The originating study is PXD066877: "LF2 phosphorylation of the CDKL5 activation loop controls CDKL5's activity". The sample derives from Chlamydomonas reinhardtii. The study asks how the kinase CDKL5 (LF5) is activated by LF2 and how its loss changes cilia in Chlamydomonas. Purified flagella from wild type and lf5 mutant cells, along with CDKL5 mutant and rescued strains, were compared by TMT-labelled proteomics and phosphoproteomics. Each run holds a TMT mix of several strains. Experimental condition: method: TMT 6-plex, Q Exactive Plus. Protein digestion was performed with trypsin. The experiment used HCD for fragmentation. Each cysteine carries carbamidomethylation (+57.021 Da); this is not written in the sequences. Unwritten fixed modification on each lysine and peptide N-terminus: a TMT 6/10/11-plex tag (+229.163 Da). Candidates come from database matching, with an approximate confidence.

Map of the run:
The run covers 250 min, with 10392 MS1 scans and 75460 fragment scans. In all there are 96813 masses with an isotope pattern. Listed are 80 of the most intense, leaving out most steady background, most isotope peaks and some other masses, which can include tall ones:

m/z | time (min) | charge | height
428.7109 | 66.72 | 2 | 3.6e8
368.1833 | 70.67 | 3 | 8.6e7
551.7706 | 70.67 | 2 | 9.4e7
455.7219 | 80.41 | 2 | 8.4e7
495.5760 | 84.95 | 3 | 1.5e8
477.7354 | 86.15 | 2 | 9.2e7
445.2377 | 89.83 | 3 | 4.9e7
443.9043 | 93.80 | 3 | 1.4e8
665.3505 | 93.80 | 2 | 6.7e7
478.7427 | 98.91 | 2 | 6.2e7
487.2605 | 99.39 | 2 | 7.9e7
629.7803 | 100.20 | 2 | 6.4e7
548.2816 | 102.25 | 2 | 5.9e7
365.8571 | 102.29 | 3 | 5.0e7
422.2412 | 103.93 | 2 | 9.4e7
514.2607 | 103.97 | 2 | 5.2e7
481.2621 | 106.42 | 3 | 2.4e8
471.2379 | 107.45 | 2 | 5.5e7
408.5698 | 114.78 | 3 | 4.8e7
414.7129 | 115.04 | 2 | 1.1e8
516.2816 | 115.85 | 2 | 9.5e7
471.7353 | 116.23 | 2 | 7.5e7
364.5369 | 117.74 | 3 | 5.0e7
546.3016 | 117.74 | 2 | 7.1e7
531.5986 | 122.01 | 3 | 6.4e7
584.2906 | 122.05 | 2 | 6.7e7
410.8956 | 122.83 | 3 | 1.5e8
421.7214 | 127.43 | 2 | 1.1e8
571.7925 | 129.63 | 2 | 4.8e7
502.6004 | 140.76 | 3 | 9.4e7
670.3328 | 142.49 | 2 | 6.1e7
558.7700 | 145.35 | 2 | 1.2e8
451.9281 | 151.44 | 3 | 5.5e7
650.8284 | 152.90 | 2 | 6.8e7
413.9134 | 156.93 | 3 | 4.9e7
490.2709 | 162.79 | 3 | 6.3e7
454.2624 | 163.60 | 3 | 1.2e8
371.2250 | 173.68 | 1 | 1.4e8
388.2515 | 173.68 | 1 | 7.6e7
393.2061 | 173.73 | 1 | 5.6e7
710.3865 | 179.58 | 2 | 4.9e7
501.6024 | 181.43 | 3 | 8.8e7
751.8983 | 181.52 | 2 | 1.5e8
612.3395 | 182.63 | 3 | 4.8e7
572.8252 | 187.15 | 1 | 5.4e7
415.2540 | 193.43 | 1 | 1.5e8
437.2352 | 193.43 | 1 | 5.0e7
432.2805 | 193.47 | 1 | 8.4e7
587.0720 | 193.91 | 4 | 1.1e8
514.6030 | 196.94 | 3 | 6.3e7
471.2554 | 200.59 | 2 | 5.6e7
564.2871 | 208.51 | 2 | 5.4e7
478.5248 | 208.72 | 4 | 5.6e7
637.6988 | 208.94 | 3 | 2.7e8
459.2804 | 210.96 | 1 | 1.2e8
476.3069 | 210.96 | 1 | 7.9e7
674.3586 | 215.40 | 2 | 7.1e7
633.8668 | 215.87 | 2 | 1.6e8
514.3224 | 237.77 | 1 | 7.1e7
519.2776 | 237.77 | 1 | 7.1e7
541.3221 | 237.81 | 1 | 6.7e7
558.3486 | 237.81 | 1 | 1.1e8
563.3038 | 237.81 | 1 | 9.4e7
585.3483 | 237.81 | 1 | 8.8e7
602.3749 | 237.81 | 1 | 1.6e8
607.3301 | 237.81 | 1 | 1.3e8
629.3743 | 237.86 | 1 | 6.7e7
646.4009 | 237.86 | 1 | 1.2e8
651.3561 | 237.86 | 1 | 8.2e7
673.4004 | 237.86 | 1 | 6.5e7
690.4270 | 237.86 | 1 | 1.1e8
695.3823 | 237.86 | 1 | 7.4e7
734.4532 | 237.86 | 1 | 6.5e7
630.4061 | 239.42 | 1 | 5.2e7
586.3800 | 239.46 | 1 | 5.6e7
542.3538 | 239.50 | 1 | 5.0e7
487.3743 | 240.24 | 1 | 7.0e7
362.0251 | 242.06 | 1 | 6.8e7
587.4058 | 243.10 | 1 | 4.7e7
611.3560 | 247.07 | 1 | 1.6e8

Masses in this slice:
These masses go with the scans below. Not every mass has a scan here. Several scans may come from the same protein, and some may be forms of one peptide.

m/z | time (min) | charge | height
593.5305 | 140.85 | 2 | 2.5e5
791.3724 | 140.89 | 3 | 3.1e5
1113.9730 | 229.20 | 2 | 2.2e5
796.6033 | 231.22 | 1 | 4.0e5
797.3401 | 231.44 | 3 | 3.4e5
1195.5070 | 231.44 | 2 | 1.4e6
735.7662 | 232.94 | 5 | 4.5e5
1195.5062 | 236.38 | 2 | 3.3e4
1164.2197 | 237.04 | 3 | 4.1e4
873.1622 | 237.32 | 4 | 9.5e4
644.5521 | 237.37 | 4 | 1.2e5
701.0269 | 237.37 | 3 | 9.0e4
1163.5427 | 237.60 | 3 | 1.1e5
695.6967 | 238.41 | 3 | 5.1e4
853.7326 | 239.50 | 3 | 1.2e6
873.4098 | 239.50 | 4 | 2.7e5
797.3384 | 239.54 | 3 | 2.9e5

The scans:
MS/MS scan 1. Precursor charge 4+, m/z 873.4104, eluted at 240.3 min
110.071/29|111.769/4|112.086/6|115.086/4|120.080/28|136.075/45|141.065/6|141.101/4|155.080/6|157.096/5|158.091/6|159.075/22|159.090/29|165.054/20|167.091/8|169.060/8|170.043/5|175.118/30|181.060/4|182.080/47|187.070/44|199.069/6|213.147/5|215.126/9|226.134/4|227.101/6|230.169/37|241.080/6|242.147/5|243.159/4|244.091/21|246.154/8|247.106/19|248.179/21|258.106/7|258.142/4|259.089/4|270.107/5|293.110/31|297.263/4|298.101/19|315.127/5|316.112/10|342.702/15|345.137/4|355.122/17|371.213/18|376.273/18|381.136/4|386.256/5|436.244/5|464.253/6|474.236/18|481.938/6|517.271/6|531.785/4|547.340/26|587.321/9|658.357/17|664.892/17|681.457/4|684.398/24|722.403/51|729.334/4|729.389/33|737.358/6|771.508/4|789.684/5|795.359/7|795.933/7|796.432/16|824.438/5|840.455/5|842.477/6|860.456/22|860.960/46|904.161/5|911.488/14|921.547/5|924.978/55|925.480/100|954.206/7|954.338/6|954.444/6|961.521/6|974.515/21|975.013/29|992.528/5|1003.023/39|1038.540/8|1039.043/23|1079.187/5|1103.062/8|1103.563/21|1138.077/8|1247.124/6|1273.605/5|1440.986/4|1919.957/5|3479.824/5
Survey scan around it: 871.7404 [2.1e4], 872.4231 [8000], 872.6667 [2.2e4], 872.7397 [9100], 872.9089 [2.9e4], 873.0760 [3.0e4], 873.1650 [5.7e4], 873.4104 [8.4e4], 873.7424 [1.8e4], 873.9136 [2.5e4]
Putative IDs: {"EDLAALEKDFEEVGAESAEGAGEGEGEEY via the M+2 peak": 0.99}
From: Tubulin alpha-1 chain (TUBA1, P09204) (or a close relative)
Assigned peaks: 925.480: b_12²⁺+i, 924.978: b_12²⁺, 722.403: b_9²⁺, 182.080: y_1, 860.960: b_11²⁺+i, 136.075: imm(Y), 1003.023: b_14²⁺, 230.169: cleaved tag, 729.389: b_5, 293.110: y_2-H2O, 975.013: b_13²⁺+i, 120.080: imm(F), 1039.043: b_15²⁺+i, 860.456: b_11²⁺, 974.515: b_13²⁺, 1103.563: b_16²⁺+i, 244.091: internal GEG, 298.101: internal EGE-H2O, 474.236: b_2, 658.357: b_4, 664.892: b_8²⁺, 796.432: b_10²⁺+i, 316.112: internal EGE, 587.321: b_3, 1103.062: b_16²⁺, 1038.540: b_15²⁺, 795.933: b_10²⁺, 258.106: internal GAE, 842.477: b_6, 315.127: internal EGAG, 345.137: internal GAES

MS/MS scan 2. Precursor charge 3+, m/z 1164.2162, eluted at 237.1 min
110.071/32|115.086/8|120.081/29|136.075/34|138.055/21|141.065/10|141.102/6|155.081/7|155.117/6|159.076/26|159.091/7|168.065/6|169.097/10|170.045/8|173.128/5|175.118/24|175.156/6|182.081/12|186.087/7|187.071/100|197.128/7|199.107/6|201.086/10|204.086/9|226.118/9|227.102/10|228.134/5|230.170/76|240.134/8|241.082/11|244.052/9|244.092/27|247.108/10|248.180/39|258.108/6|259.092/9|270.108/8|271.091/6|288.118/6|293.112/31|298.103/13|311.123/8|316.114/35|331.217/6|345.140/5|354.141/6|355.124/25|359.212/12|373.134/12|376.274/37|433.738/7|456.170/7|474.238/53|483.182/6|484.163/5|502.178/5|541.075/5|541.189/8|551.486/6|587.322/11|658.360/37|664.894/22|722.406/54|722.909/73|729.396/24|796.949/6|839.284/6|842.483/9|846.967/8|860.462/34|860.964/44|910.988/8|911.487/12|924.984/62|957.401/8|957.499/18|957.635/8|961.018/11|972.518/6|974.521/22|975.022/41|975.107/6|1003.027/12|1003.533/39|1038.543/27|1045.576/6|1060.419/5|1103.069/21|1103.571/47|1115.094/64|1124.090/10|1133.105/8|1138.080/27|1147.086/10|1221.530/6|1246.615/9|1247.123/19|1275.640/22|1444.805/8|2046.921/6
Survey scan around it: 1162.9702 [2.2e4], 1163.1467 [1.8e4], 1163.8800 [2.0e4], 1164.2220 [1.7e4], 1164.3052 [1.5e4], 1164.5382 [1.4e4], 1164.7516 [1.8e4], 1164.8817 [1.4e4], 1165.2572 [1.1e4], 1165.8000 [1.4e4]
Putative IDs: {"EDLAALEKDFEEVGAESAEGAGEGEGEEY via the M+2 peak": 0.99}
From: Tubulin alpha-1 chain (TUBA1, P09204) (or a close relative)
Assigned peaks: 230.170: cleaved tag, 722.909: b_9²⁺+i, 924.984: b_12²⁺, 722.406: b_9²⁺, 474.238: b_2, 1103.571: b_16²⁺+i, 860.964: b_11²⁺+i, 975.022: b_13²⁺+i, 1003.533: b_14²⁺+i, 658.360: b_4, 316.114: internal EGE, 860.462: b_11²⁺, 136.075: imm(Y), 293.112: y_2-H2O, 120.081: imm(F), 244.092: internal GEG, 1138.080: b_17-NH3²⁺, 1038.543: b_15²⁺, 729.396: b_5, 974.521: b_13²⁺, 664.894: b_8²⁺, 1103.069: b_16²⁺, 1247.123: b_19²⁺+i, 298.103: internal EGE-H2O, 359.212: b_1, 182.081: y_1, 373.134: internal GEGE, 1003.027: b_14²⁺, 587.322: b_3, 842.483: b_6, 1246.615: b_19²⁺, 270.108: internal AES-H2O, 311.123: y_2, 186.087: internal GAG, 331.217: a_1, 258.108: internal GAE, 288.118: internal AES, 228.134: internal VGA, 345.140: internal GAES

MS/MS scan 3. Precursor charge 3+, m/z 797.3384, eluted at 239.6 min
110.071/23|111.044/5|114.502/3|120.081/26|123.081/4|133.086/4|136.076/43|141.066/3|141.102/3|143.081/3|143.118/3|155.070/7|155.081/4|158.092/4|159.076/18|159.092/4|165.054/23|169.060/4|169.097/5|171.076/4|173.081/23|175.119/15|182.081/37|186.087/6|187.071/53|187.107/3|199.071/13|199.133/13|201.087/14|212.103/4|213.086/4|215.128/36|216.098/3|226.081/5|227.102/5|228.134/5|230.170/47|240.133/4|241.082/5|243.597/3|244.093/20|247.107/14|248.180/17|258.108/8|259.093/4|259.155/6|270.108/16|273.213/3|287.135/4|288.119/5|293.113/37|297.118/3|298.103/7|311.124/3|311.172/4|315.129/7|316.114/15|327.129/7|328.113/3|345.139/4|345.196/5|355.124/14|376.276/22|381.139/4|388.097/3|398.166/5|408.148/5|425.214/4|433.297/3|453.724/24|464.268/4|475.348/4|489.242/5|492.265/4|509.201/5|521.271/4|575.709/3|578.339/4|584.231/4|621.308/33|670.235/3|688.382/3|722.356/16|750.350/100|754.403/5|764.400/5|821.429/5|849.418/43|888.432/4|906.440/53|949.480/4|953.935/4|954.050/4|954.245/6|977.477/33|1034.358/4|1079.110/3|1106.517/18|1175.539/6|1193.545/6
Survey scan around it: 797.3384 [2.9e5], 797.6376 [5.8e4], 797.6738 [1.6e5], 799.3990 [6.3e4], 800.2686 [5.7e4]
Putative IDs: {"DFEEVGAESAEGAGEGEGEEY": 0.99}
From: Tubulin alpha-1 chain (TUBA1, P09204) (or a close relative)
Assigned peaks: 750.350: b_4, 906.440: b_6, 230.170: cleaved tag, 136.076: imm(Y), 849.418: b_5, 293.113: y_2-H2O, 182.081: y_1, 621.308: b_3, 977.477: b_7, 120.081: imm(F), 244.093: internal GEG, 1106.517: b_8, 270.108: internal AES-H2O, 722.356: a_4, 316.114: internal EGE, 258.108: internal GAE, 298.103: internal EGE-H2O, 315.129: internal EGAG, 1175.539: b_9-H2O, 1193.545: b_9, 186.087: internal GAG, 288.119: internal AES, 345.196: b_1, 228.134: internal VGA, 226.081: internal GEG-H2O, 821.429: a_5, 949.480: a_7, 464.268: a_2, 888.432: b_6-H2O, 345.139: internal GAES, 492.265: b_2, 311.124: y_2

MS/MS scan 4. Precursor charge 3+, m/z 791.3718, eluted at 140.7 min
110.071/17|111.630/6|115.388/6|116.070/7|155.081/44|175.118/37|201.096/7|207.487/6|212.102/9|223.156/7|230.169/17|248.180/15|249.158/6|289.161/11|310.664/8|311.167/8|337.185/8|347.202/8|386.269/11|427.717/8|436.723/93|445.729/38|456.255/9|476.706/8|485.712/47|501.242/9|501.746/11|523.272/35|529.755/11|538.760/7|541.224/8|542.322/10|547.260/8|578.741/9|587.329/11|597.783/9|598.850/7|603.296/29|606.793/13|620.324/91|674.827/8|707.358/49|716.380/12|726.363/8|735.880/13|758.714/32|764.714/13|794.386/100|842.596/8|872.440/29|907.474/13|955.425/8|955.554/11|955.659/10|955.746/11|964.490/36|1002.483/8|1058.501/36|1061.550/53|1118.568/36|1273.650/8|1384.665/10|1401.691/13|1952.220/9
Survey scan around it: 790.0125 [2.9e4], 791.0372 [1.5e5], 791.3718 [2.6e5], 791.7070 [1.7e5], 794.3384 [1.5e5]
Putative IDs: {"RS[Phospho]SGTGDEGPGPGLSSPPHNR via the M+1 peak": 0.45, "RSS[Phospho]GTGDEGPGPGLSSPPHNR via the M+1 peak": 0.40, "RSSGT[Phospho]GDEGPGPGLSSPPHNR via the M+1 peak": 0.15}
From: Uncharacterized protein (CHLRE_07g352500v5, A0A2K3DLD3)
Assigned peaks under the best match: 794.386: y_7, 436.723: b_7-H3PO4²⁺, 620.324: y_5, 1061.550: y_10, 707.358: y_6, 485.712: b_7²⁺, 155.081: internal GP, 445.729: y_8-NH3²⁺, 175.118: y_1, 1118.568: y_11, 964.490: y_9, 1058.501: b_9-H3PO4, 523.272: y_4, 872.440: b_7-H3PO4, 603.296: y_5-NH3, 230.169: cleaved tag, 110.071: imm(H), 907.474: y_8, 606.793: b_11-H3PO4²⁺, 1401.691: y_14, 529.755: b_9-H3PO4²⁺, 289.161: y_2, 501.746: b_8-H3PO4²⁺+i, 386.269: b_1, 542.322: b_3-H3PO4, 1384.665: y_14-NH3, 578.741: b_9²⁺, 501.242: b_8-H3PO4²⁺, 212.102: internal GPG, 476.706: b_7-H2O²⁺, 311.167: y_5²⁺+i, 541.224: b_8-H2O²⁺, 310.664: y_5²⁺

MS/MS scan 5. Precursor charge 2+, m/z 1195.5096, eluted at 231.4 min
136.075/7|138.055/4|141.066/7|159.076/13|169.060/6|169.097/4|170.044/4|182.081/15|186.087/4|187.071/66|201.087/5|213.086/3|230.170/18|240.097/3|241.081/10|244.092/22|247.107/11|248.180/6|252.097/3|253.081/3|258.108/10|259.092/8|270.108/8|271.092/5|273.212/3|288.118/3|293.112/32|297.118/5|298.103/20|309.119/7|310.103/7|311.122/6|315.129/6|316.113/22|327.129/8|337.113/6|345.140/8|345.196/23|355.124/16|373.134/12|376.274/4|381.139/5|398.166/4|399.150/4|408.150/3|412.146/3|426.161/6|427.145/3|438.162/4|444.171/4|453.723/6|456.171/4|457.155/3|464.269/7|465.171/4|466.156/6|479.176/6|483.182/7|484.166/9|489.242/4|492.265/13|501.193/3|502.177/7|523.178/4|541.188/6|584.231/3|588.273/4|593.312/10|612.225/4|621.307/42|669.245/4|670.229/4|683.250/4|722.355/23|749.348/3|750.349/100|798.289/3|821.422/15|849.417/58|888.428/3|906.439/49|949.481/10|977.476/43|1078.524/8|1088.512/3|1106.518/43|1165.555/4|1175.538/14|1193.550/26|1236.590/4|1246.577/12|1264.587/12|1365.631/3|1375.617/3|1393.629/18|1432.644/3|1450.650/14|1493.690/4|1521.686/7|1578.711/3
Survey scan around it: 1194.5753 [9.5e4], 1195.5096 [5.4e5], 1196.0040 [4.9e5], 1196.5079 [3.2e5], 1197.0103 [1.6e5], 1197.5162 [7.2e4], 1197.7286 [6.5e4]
The same neutral mass as scan 3, at another charge, but 8 min earlier. Recurring here: scan 3's b_4, b_5, b_6, b_7, b_8, b_9, y_1 and y_2.
Putative IDs: {"DFEEVGAESAEGAGEGEGEEY": 0.99}
From: Tubulin alpha-1 chain (TUBA1, P09204) (or a close relative)
Assigned peaks: 750.349: b_4, 187.071: internal EG, 849.417: b_5, 906.439: b_6, 1106.518: b_8, 977.476: b_7, 621.307: b_3, 293.112: y_2-H2O, 1193.550: b_9, 722.355: a_4, 345.196: b_1, 244.092: internal GEG, 316.113: internal EGE, 298.103: internal EGE-H2O, 230.170: cleaved tag, 1393.629: b_11, 821.422: a_5, 182.081: y_1, 1450.650: b_12, 1175.538: b_9-H2O, 159.076: internal SA, 492.265: b_2, 1264.587: b_10, 1246.577: b_10-H2O, 373.134: internal GEGE, 593.312: a_3, 241.081: internal EE-H2O, 258.108: internal GAE, 949.481: a_7, 270.108: internal AES-H2O, 1078.524: a_8, 259.092: internal EE, 345.140: internal GAES, 1521.686: b_13, 136.075: imm(Y), 141.066: internal SA-H2O, 464.269: a_2, 169.060: internal EG-H2O, 315.129: internal EGAG, 311.122: y_2, 479.176: y_4-H2O, 201.087: internal AE, 1236.590: a_10, 186.087: internal GAG, 683.250: y_6, 1165.555: a_9, 1493.690: a_13, 1375.617: b_11-H2O, 1088.512: b_8-H2O, 1578.711: b_14, 888.428: b_6-H2O, 288.118: internal AES, 1365.631: a_11, 1432.644: b_12-H2O, 240.097: internal GAE-H2O

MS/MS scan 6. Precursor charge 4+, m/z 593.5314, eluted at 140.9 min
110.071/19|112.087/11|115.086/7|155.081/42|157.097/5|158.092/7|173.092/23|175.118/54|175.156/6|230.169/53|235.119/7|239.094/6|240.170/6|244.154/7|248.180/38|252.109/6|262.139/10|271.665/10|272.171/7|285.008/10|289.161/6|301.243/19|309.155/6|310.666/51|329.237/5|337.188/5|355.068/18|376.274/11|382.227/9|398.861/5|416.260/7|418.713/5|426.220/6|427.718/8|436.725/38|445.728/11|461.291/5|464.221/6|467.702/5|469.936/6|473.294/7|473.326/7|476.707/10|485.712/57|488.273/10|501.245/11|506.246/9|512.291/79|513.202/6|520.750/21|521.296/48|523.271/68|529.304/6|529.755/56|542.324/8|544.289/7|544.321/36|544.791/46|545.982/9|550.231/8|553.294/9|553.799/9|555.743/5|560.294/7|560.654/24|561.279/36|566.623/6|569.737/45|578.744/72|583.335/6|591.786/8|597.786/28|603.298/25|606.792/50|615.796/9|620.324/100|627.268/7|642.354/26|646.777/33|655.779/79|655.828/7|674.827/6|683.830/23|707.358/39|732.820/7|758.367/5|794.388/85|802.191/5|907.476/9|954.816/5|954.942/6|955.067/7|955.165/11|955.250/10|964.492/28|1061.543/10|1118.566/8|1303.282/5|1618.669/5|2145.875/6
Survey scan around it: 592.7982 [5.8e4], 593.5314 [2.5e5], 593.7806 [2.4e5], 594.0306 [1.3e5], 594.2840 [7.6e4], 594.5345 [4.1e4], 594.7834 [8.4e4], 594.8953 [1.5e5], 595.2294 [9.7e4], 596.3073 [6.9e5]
Putative IDs: {"RSS[Phospho]GTGDEGPGPGLSSPPHNR": 0.65, "RS[Phospho]SGTGDEGPGPGLSSPPHNR": 0.25, "RSSGT[Phospho]GDEGPGPGLSSPPHNR": 0.10}
From: Uncharacterized protein (CHLRE_07g352500v5, A0A2K3DLD3)
Assigned peaks under the best match: 620.324: y_5, 794.388: y_7, 655.779: b_11²⁺, 578.744: b_9²⁺, 523.271: y_4, 485.712: b_7²⁺, 529.755: b_9-H3PO4²⁺, 175.118: y_1, 230.169: cleaved tag, 310.666: y_5²⁺, 606.792: b_11-H3PO4²⁺, 569.737: b_9-H2O²⁺, 155.081: internal GP, 707.358: y_6, 436.725: b_7-H3PO4²⁺, 646.777: b_11-H2O²⁺, 964.492: y_9, 603.298: y_5-NH3, 683.830: b_13-H3PO4²⁺, 110.071: imm(H), 112.087: imm(R-NH3), 501.245: b_8-H3PO4²⁺, 445.728: y_8-NH3²⁺, 476.707: b_7-H2O²⁺, 262.139: y_4²⁺, 1061.543: y_10, 271.665: b_3-H3PO4²⁺, 907.476: y_8, 506.246: y_15³⁺, 550.231: b_8²⁺, 542.324: b_3-H3PO4, 1118.566: y_11, 732.820: b_13²⁺, 627.268: b_10²⁺, 235.119: internal PH, 158.092: y_1-NH3, 426.220: y_3, 252.109: internal HN, 289.161: y_2, 309.155: internal GPGP

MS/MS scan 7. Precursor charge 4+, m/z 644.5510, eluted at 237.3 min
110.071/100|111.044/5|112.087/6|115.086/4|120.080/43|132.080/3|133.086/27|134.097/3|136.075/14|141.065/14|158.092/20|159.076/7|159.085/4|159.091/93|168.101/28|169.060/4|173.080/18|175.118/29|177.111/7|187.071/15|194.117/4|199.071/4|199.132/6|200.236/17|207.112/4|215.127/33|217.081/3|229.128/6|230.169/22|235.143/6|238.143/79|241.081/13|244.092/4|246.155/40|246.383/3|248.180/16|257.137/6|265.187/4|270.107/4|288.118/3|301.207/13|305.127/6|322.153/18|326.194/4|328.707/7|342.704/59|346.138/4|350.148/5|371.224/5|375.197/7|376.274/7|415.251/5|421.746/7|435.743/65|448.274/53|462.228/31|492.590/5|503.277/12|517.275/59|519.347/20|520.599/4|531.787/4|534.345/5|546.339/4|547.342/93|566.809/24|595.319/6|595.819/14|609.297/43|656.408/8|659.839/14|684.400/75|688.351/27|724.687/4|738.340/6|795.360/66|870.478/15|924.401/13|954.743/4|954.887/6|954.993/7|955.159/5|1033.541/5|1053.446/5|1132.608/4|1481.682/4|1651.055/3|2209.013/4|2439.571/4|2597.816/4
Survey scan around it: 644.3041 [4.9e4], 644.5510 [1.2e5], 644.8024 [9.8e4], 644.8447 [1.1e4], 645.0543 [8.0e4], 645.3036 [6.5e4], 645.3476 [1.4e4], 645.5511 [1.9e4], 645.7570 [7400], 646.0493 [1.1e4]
Putative IDs: {"AFVHWYVGEGM[Oxidation]EEGEFSEAR": 0.99}
From: Tubulin alpha-1 chain (TUBA1, P09204) (or a close relative)
Assigned peaks: 110.071: imm(H), 547.342: b_3, 159.091: imm(W), 684.400: b_4, 795.360: y_7, 435.743: b_5²⁺, 517.275: b_6²⁺, 342.704: b_4²⁺, 448.274: b_2, 609.297: y_5, 120.080: imm(F), 246.155: y_2, 462.228: y_4, 175.118: y_1, 688.351: b_10²⁺, 566.809: b_7²⁺, 230.169: cleaved tag, 519.347: a_3, 158.092: y_1-NH3, 322.153: internal WY-CO, 870.478: b_5, 187.071: internal GE, 136.075: imm(Y), 659.839: b_9²⁺, 924.401: y_8, 301.207: b_1, 656.408: a_4, 375.197: y_3, 159.076: internal GE-CO, 112.087: imm(R-NH3), 595.319: b_8²⁺, 738.340: y_6, 229.128: y_2-NH3, 1033.541: b_6, 1053.446: y_9, 350.148: internal WY, 270.107: internal SEA-H2O, 244.092: internal GEG, 1132.608: b_7, 199.071: internal SE-H2O, 169.060: internal GE-H2O, 217.081: internal SE, 288.118: internal SEA

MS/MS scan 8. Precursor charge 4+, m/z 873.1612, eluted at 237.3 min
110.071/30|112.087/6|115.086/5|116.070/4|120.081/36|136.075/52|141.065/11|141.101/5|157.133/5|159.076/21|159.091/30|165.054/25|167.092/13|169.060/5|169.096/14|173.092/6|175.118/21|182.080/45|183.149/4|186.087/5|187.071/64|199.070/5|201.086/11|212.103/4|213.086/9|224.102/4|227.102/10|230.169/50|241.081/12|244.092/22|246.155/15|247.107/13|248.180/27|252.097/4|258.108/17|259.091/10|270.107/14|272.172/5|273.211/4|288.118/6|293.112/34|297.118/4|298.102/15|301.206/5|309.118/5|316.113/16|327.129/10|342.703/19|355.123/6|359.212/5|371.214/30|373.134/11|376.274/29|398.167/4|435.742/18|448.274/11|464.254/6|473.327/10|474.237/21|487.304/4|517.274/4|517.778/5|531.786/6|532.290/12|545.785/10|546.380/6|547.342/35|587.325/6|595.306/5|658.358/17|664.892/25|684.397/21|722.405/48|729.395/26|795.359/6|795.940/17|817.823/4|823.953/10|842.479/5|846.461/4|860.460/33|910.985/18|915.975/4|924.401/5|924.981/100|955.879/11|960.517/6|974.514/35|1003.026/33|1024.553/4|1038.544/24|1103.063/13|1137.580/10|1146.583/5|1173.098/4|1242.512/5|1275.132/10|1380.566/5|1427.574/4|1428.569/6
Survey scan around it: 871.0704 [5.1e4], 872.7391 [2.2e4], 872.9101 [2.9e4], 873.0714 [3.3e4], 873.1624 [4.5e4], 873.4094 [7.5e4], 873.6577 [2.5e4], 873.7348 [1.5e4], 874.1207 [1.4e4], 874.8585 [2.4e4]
Putative IDs: {"EDLAALEKDFEEVGAESAEGAGEGEGEEY via the M+1 peak": 0.99}
From: Tubulin alpha-1 chain (TUBA1, P09204) (or a close relative)
Assigned peaks: 924.981: b_12²⁺, 187.071: internal EG, 136.075: imm(Y), 230.169: cleaved tag, 722.405: b_9²⁺, 182.080: y_1, 120.081: imm(F), 974.514: b_13²⁺, 293.112: y_2-H2O, 860.460: b_11²⁺, 1003.026: b_14²⁺, 729.395: b_5, 664.892: b_8²⁺, 1038.544: b_15²⁺, 244.092: internal GEG, 159.076: internal SA, 474.237: b_2, 258.108: internal GAE, 658.358: b_4, 795.940: b_10²⁺, 316.113: internal EGE, 298.102: internal EGE-H2O, 270.107: internal AES-H2O, 1103.063: b_16²⁺, 241.081: internal EE-H2O, 373.134: internal GEGE, 141.065: internal SA-H2O, 201.086: internal AE, 1137.580: b_17-H2O²⁺, 1275.132: b_20²⁺, 259.091: internal EE, 587.325: b_3, 288.118: internal AES, 173.092: internal AE-CO, 169.060: internal EG-H2O, 842.479: b_6, 186.087: internal GAG, 1146.583: b_17²⁺, 359.212: b_1, 487.304: internal EK, 1173.098: b_18-H2O²⁺, 915.975: b_12-H2O²⁺

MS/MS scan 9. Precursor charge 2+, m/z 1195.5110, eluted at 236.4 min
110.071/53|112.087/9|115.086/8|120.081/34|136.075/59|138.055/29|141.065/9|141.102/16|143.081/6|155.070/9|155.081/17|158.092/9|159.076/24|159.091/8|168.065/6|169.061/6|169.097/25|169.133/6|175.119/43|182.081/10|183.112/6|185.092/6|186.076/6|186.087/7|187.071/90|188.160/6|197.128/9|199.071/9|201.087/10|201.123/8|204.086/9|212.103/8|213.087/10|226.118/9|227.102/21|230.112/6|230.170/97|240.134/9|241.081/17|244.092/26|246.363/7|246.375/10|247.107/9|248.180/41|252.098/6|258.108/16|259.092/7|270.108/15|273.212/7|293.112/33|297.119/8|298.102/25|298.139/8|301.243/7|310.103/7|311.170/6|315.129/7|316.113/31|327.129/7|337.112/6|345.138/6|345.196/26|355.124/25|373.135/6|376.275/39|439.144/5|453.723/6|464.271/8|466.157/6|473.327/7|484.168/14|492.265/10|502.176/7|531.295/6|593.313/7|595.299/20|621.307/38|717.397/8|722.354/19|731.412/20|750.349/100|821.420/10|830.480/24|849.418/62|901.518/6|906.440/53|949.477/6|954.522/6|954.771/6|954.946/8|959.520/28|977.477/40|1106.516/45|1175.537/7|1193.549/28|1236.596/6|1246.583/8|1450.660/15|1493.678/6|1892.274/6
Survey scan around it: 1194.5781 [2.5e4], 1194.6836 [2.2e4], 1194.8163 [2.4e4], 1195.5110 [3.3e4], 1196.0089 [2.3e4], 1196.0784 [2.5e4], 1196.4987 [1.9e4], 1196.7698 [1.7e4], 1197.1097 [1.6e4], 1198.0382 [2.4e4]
Same precursor as scan 5, but 5 min later. Recurring here: that scan's b_4, b_5, b_6, b_7, b_8, b_9, b_12 and y_1.
Putative IDs: {"DFEEVGAESAEGAGEGEGEEY": 0.90}
From: Tubulin alpha-1 chain (TUBA1, P09204) (or a close relative)
Assigned peaks: 750.349: b_4, 230.170: cleaved tag, 849.418: b_5, 136.075: imm(Y), 906.440: b_6, 1106.516: b_8, 977.477: b_7, 621.307: b_3, 120.081: imm(F), 293.112: y_2-H2O, 316.113: internal EGE, 1193.549: b_9, 244.092: internal GEG, 345.196: b_1, 298.102: internal EGE-H2O, 722.354: a_4, 258.108: internal GAE, 1450.660: b_12, 821.420: a_5, 492.265: b_2, 182.081: y_1, 1246.583: b_10-H2O, 464.271: a_2, 186.087: internal GAG, 593.313: a_3, 315.129: internal EGAG, 1175.537: b_9-H2O, 373.135: internal GEGE, 949.477: a_7, 345.138: internal GAES

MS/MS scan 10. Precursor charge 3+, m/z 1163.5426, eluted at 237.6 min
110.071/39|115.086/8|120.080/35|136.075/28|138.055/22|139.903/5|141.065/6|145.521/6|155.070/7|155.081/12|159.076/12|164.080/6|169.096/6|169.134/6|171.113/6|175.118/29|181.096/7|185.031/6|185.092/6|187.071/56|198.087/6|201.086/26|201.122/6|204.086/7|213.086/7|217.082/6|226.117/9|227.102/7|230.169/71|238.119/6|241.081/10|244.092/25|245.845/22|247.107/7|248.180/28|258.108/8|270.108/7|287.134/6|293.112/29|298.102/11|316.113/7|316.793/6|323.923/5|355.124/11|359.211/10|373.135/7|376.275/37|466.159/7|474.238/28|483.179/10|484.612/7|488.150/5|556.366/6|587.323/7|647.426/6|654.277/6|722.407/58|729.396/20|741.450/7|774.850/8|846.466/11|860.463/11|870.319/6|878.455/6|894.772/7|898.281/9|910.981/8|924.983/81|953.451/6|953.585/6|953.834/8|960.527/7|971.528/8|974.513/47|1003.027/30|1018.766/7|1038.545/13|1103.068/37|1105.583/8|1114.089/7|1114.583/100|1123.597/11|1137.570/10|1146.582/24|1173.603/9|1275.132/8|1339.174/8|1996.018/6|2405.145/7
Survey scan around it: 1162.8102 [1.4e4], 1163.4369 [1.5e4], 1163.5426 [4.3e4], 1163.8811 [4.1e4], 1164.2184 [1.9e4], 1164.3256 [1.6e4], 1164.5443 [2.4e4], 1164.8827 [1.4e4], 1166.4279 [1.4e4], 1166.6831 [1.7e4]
Putative IDs: {"EDLAALEKDFEEVGAESAEGAGEGEGEEY": 0.99}
From: Tubulin alpha-1 chain (TUBA1, P09204) (or a close relative)
Assigned peaks: 924.983: b_12²⁺, 230.169: cleaved tag, 722.407: b_9²⁺, 974.513: b_13²⁺, 1103.068: b_16²⁺, 120.080: imm(F), 1003.027: b_14²⁺, 293.112: y_2-H2O, 136.075: imm(Y), 474.238: b_2, 244.092: internal GEG, 1146.582: b_17²⁺, 729.396: b_5, 1038.545: b_15²⁺, 860.463: b_11²⁺, 298.102: internal EGE-H2O, 1137.570: b_17-H2O²⁺, 359.211: b_1, 258.108: internal GAE, 1275.132: b_20²⁺, 971.528: b_7, 587.323: b_3, 316.113: internal EGE, 373.135: internal GEGE

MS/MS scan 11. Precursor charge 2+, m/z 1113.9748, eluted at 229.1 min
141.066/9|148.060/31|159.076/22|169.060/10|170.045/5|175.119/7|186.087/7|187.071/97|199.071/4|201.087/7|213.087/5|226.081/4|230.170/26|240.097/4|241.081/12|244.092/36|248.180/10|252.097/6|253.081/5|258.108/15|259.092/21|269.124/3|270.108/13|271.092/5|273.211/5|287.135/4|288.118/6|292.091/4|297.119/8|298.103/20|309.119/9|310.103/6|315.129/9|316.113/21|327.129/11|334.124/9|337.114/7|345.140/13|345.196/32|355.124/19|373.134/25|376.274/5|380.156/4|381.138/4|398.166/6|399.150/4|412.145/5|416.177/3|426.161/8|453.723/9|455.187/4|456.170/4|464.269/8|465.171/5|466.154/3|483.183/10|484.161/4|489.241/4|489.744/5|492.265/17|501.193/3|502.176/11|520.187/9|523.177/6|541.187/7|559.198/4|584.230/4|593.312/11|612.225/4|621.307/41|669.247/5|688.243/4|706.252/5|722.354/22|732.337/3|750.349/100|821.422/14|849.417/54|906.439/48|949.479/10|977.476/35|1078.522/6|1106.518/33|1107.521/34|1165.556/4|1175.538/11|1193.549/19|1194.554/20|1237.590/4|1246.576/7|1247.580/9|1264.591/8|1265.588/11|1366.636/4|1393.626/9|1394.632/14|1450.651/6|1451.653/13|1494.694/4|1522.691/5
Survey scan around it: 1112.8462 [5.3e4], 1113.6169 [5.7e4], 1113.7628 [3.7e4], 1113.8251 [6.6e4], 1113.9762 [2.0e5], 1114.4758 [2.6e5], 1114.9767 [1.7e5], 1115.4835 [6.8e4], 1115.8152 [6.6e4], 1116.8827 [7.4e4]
Compared with scan 3, this peptide measures about 163.06 Da lighter. The peaks in common include that scan's b_2, b_3, b_4, b_5, b_6, b_7, b_8 and b_9. Shifted by that mass: scan 3's y_2 to 148.060 (y_1 here).
Putative IDs: {"DFEEVGAESAEGAGEGEGEE": 0.99}
From: Tubulin alpha-1 chain (TUBA1, P09204) (or a close relative)
Assigned peaks: 750.349: b_4, 187.071: internal EG, 849.417: b_5, 906.439: b_6, 621.307: b_3, 244.092: internal GEG, 977.476: b_7, 1107.521: b_8+i, 1106.518: b_8, 345.196: b_1, 148.060: y_1, 230.170: cleaved tag, 373.134: internal GEGE, 159.076: internal SA, 722.354: a_4, 259.092: y_2-H2O, 316.113: y_3-H2O, 1194.554: b_9+i, 1193.549: b_9, 492.265: b_2, 258.108: internal GAE, 1394.632: b_11+i, 821.422: a_5, 345.140: internal GAES, 270.108: internal AES-H2O, 593.312: a_3, 502.176: y_5-H2O, 1175.538: b_9-H2O, 1265.588: b_10+i, 949.479: a_7, 169.060: internal EG-H2O, 334.124: y_3, 1393.626: b_11, 520.187: y_5, 315.129: internal EGAG, 1247.580: b_10-H2O+i, 141.066: internal SA-H2O, 464.269: a_2, 1264.591: b_10, 1246.576: b_10-H2O, 186.087: internal GAG, 201.087: internal AE, 1078.522: a_8, 1450.651: b_12, 288.118: internal AES, 706.252: y_7, 1165.556: a_9, 240.097: internal GAE-H2O, 688.243: y_7-H2O, 226.081: internal GEG-H2O, 732.337: b_4-H2O

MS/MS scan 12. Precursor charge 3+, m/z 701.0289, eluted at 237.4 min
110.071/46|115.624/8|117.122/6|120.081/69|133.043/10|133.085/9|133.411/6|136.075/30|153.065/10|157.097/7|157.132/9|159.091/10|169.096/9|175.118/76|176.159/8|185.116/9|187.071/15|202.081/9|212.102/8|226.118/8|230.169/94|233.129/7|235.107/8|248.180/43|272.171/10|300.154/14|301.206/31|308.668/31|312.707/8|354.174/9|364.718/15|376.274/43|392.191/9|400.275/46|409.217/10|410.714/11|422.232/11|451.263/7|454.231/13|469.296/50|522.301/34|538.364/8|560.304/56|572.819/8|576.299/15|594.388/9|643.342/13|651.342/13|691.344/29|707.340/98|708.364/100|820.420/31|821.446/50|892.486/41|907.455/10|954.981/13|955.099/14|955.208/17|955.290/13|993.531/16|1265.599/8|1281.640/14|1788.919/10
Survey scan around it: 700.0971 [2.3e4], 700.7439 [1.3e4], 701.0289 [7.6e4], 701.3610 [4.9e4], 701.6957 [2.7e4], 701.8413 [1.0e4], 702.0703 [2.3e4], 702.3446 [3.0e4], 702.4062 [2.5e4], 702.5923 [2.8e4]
Putative IDs: {"AVCM[Oxidation]ISNSTAIGEIFSR": 0.99}
From: Tubulin alpha-1 chain (TUBA1, P09204) (or a close relative)
Assigned peaks: 708.364: y_6, 707.340: b_4, 230.169: cleaved tag, 175.118: y_1, 120.081: imm(F), 560.304: b_3, 821.446: y_7, 400.275: b_2, 892.486: y_8, 522.301: y_4, 820.420: b_5, 301.206: b_1, 691.344: y_6-NH3, 993.531: y_9, 187.071: internal GE, 1281.640: y_12, 300.154: internal IGE, 651.342: y_5, 643.342: b_4-CH4SO, 133.043: imm(C(cam)), 907.455: b_6, 409.217: y_3, 392.191: y_3-NH3, 202.081: internal SN, 235.107: internal FS

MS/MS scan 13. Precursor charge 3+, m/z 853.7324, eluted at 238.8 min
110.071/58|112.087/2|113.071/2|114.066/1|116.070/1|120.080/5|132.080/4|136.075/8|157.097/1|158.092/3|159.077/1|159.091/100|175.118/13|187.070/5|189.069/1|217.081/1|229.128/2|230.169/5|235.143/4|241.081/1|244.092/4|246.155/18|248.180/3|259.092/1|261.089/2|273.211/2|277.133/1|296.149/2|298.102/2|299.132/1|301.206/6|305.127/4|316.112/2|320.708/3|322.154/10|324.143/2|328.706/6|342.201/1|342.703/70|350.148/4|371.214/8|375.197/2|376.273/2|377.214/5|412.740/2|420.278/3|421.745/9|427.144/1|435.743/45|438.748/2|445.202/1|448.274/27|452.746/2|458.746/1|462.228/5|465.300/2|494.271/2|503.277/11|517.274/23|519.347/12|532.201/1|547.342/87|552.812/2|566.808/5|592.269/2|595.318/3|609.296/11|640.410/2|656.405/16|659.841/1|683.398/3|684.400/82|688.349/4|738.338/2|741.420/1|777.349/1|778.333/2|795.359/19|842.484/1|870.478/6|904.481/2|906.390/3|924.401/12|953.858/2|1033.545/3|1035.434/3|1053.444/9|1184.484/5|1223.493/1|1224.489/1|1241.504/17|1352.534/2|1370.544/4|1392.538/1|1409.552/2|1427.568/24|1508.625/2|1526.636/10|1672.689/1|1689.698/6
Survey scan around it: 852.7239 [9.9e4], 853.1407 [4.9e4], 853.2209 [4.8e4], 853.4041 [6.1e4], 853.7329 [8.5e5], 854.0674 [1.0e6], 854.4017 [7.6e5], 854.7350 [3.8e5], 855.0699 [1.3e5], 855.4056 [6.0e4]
Compared with scan 7, this peptide measures about 16.00 Da lighter. Shared peaks include that scan's y_2, y_3, y_4, y_5, y_6, y_7, y_8 and y_9.
Putative IDs: {"AFVHWYVGEGMEEGEFSEAR": 0.99}
From: Tubulin alpha-1 chain (TUBA1, P09204) (or a close relative)
Assigned peaks: 159.091: imm(W), 547.342: b_3, 684.400: b_4, 342.703: b_4²⁺, 110.071: imm(H), 435.743: b_5²⁺, 448.274: b_2, 1427.568: y_13, 517.274: b_6²⁺, 795.359: y_7, 246.155: y_2, 1241.504: y_11, 656.405: a_4, 175.118: y_1, 924.401: y_8, 519.347: a_3, 609.296: y_5, 1526.636: y_14, 322.154: internal WY-CO, 1053.444: y_9, 136.075: imm(Y), 301.206: b_1, 870.478: b_5, 1689.698: y_15, 230.169: cleaved tag, 120.080: imm(F), 1184.484: y_10, 566.808: b_7²⁺, 187.070: internal GE, 462.228: y_4, 1370.544: y_12, 350.148: internal WY, 688.349: b_10²⁺, 244.092: internal GEG, 1033.545: b_6, 1035.434: y_9-H2O, 906.390: y_8-H2O, 158.092: y_1-NH3, 420.278: a_2, 595.318: b_8²⁺, 1409.552: y_13-H2O, 324.143: internal HW, 738.338: y_6, 229.128: y_2-NH3, 261.089: internal ME, 273.211: a_1, 316.112: internal EEG, 592.269: y_5-NH3, 375.197: y_3, 298.102: internal EEG-H2O, 1508.625: y_14-H2O, 296.149: y_5-H2O²⁺, 778.333: y_7-NH3, 1352.534: y_12-H2O, 112.087: imm(R-NH3), 659.841: b_9²⁺, 159.077: internal GE-CO, 842.484: a_5, 1224.489: y_11-NH3, 1223.493: y_11-H2O, 259.092: internal EE, 445.202: y_4-NH3, 217.081: internal SE, 241.081: internal EE-H2O, 189.069: internal GM, 157.097: internal VG, 777.349: y_7-H2O

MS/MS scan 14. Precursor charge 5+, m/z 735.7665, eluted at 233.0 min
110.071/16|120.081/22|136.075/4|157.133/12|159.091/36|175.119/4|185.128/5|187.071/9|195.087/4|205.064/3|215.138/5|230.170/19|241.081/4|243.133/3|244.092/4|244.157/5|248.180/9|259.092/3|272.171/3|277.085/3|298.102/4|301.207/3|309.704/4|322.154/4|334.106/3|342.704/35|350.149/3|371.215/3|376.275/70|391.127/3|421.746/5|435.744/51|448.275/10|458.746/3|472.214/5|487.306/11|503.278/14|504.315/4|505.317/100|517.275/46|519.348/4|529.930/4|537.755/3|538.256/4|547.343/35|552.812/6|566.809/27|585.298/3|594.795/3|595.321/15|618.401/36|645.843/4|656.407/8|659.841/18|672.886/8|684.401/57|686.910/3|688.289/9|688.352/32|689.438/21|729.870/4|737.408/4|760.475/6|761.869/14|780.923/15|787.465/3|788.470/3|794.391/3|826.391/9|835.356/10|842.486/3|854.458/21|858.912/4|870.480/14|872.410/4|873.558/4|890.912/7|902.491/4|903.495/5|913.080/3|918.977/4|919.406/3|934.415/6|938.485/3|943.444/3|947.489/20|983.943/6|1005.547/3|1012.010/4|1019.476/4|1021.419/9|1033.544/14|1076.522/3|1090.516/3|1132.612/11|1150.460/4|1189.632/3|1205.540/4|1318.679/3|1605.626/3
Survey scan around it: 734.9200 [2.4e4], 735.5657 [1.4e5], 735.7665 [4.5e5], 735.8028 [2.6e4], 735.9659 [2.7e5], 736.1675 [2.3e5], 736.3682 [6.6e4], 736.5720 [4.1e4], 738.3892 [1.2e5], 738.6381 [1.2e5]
Putative IDs: {"AFVHWYVGEGM[Oxidation]EEGEFSEAREDLAALEK via the M+1 peak": 0.99}
From: Tubulin alpha-1 chain (TUBA1, P09204) (or a close relative)
Assigned peaks: 505.317: y_2, 376.275: y_1, 684.401: b_4, 435.744: b_5²⁺, 517.275: b_6²⁺, 618.401: y_3, 159.091: imm(W), 547.343: b_3, 342.704: b_4²⁺, 688.352: b_10²⁺, 566.809: b_7²⁺, 120.081: imm(F), 854.458: y_13²⁺, 689.438: y_4, 947.489: y_15²⁺, 230.170: cleaved tag, 659.841: b_9²⁺, 110.071: imm(H), 595.321: b_8²⁺, 780.923: y_12²⁺, 761.869: b_11²⁺, 870.480: b_5, 1033.544: b_6, 157.133: internal LA-CO, 487.306: y_2-H2O, 1132.612: b_7, 448.275: b_2, 187.071: internal GE, 826.391: b_12²⁺, 672.886: y_10²⁺, 656.407: a_4, 890.912: b_13²⁺, 983.943: b_15²⁺, 934.415: b_22³⁺, 760.475: y_5, 215.138: internal LE-CO, 244.157: y_2-H2O²⁺, 185.128: internal LA, 472.214: internal ARED, 322.154: internal WY-CO, 1019.476: b_25³⁺, 241.081: internal EE-H2O, 737.408: y_11²⁺, 918.977: y_14²⁺, 873.558: y_6, 244.092: internal GEG, 1012.010: y_16²⁺, 519.348: a_3, 309.704: y_3²⁺, 136.075: imm(Y), 842.486: a_5, 243.133: internal LE, 334.106: internal EGM[Oxidation], 350.149: internal WY, 301.207: b_1, 1318.679: b_9, 1005.547: a_6, 391.127: internal GEGM[Oxidation], 259.092: internal EE, 1189.632: b_8, 938.485: y_15-H2O²⁺, 205.064: internal GM[Oxidation], 1076.522: y_17²⁺, 277.085: internal M[Oxidation]E

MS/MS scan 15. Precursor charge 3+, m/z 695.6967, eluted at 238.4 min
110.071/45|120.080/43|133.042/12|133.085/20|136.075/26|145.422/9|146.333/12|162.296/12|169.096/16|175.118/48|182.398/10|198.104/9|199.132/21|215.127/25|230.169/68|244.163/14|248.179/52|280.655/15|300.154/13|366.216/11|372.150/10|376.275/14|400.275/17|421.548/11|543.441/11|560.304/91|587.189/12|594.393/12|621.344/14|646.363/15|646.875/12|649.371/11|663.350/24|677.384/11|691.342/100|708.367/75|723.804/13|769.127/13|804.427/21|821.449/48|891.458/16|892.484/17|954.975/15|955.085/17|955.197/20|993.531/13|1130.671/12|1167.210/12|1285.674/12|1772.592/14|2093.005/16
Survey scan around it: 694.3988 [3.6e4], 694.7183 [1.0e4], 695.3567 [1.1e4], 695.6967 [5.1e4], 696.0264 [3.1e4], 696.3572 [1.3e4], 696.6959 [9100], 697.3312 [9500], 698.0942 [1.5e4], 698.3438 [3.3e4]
Relative to scan 12, this peptide measures about 16.00 Da lighter. The peaks in common include that scan's b_2, b_3, y_1, y_6, y_7, y_8 and y_9. Shifted by that mass: that scan's b_4 to 691.342, b_5 to 804.427, b_6 to 891.458.
Putative IDs: {"AVCMISNSTAIGEIFSR": 0.99}
From: Tubulin alpha-1 chain (TUBA1, P09204) (or a close relative)
Assigned peaks: 691.342: b_4, 560.304: b_3, 708.367: y_6, 230.169: cleaved tag, 175.118: y_1, 821.449: y_7, 120.080: imm(F), 663.350: a_4, 804.427: b_5, 892.484: y_8, 400.275: b_2, 891.458: b_6, 300.154: internal IGE, 993.531: y_9, 133.042: imm(C(cam))

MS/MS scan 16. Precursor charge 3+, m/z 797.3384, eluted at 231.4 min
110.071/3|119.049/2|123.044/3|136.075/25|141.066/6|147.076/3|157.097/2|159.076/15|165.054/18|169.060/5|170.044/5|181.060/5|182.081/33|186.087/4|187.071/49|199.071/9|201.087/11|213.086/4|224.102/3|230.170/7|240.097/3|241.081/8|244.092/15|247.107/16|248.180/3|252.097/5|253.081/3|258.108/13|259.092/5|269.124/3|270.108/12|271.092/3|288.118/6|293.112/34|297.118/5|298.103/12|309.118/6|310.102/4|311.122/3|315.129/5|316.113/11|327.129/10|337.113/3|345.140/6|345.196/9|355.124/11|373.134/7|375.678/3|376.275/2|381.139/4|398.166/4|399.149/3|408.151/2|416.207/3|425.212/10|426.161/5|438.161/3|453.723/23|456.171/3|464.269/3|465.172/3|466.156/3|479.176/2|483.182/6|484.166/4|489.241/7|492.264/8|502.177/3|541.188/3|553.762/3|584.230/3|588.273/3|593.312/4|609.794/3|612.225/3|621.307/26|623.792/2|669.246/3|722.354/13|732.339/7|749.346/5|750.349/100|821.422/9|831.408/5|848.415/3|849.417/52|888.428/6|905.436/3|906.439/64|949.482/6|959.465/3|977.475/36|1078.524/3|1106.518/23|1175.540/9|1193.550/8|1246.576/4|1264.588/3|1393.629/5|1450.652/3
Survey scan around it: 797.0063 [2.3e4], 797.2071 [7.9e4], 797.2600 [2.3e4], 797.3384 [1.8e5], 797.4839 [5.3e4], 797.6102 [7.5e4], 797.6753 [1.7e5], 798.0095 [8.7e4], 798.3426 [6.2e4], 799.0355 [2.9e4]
The same precursor as scan 3, but 8 min earlier. Shared peaks include scan 3's b_4, b_5, b_6, b_7, b_8, b_9, y_1 and y_2.
Putative IDs: {"DFEEVGAESAEGAGEGEGEEY": 0.99}
From: Tubulin alpha-1 chain (TUBA1, P09204) (or a close relative)
Assigned peaks: 750.349: b_4, 906.439: b_6, 849.417: b_5, 187.071: internal EG, 977.475: b_7, 293.112: y_2-H2O, 182.081: y_1, 621.307: b_3, 136.075: imm(Y), 1106.518: b_8, 244.092: internal GEG, 159.076: internal SA, 258.108: internal GAE, 722.354: a_4, 270.108: internal AES-H2O, 298.103: internal EGE-H2O, 201.087: internal AE, 316.113: internal EGE, 1175.540: b_9-H2O, 821.422: a_5, 345.196: b_1, 1193.550: b_9, 492.264: b_2, 241.081: internal EE-H2O, 230.170: cleaved tag, 732.339: b_4-H2O, 373.134: internal GEGE, 949.482: a_7, 345.140: internal GAES, 141.066: internal SA-H2O, 888.428: b_6-H2O, 288.118: internal AES, 169.060: internal EG-H2O, 831.408: b_5-H2O, 259.092: internal EE, 315.129: internal EGAG, 1393.629: b_11, 1246.576: b_10-H2O, 593.312: a_3, 186.087: internal GAG, 959.465: b_7-H2O, 1078.524: a_8, 1264.588: b_10, 240.097: internal GAE-H2O, 1450.652: b_12, 311.122: y_2, 464.269: a_2, 479.176: y_4-H2O, 157.097: internal VG

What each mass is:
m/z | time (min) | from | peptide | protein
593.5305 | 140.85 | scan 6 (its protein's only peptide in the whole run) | RSS[Phospho]GTGDEGPGPGLSSPPHNR (site uncertain) | Uncharacterized protein (A0A2K3DLD3) (rests on one peptide)
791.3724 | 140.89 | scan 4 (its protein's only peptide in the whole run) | RS[Phospho]SGTGDEGPGPGLSSPPHNR via the M+1 peak (site uncertain) | Uncharacterized protein (A0A2K3DLD3) (rests on one peptide)
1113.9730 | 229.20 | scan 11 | DFEEVGAESAEGAGEGEGEE | TUBA1 (or a close relative)
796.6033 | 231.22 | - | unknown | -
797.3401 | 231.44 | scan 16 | DFEEVGAESAEGAGEGEGEEY | TUBA1 (or a close relative)
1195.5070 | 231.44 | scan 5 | DFEEVGAESAEGAGEGEGEEY | TUBA1 (or a close relative)
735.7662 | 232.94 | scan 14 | AFVHWYVGEGM[Oxidation]EEGEFSEAREDLAALEK via the M+1 peak | TUBA1 (or a close relative)
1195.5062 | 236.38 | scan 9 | DFEEVGAESAEGAGEGEGEEY | TUBA1 (or a close relative)
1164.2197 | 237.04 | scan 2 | EDLAALEKDFEEVGAESAEGAGEGEGEEY via the M+2 peak | TUBA1 (or a close relative)
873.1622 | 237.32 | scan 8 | EDLAALEKDFEEVGAESAEGAGEGEGEEY via the M+1 peak | TUBA1 (or a close relative)
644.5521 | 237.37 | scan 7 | AFVHWYVGEGM[Oxidation]EEGEFSEAR | TUBA1 (or a close relative)
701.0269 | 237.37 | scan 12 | AVCM[Oxidation]ISNSTAIGEIFSR | TUBA1 (or a close relative)
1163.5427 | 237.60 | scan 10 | EDLAALEKDFEEVGAESAEGAGEGEGEEY | TUBA1 (or a close relative)
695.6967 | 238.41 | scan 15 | AVCMISNSTAIGEIFSR | TUBA1 (or a close relative)
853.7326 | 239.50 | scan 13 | AFVHWYVGEGMEEGEFSEAR | TUBA1 (or a close relative)
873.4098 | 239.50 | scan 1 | EDLAALEKDFEEVGAESAEGAGEGEGEEY via the M+2 peak | TUBA1 (or a close relative)
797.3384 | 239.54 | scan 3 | DFEEVGAESAEGAGEGEGEEY | TUBA1 (or a close relative)

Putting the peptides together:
- Scans 1, 2, 3, 5, 7, 8, 9, 10, 11, 12, 13, 14, 15 and 16: 6 peptides of Tubulin alpha-1 chain (TUBA1, P09204). These scans cover residues 374-390 and 403-451 of its 451 residues. Each could also come from a close relative.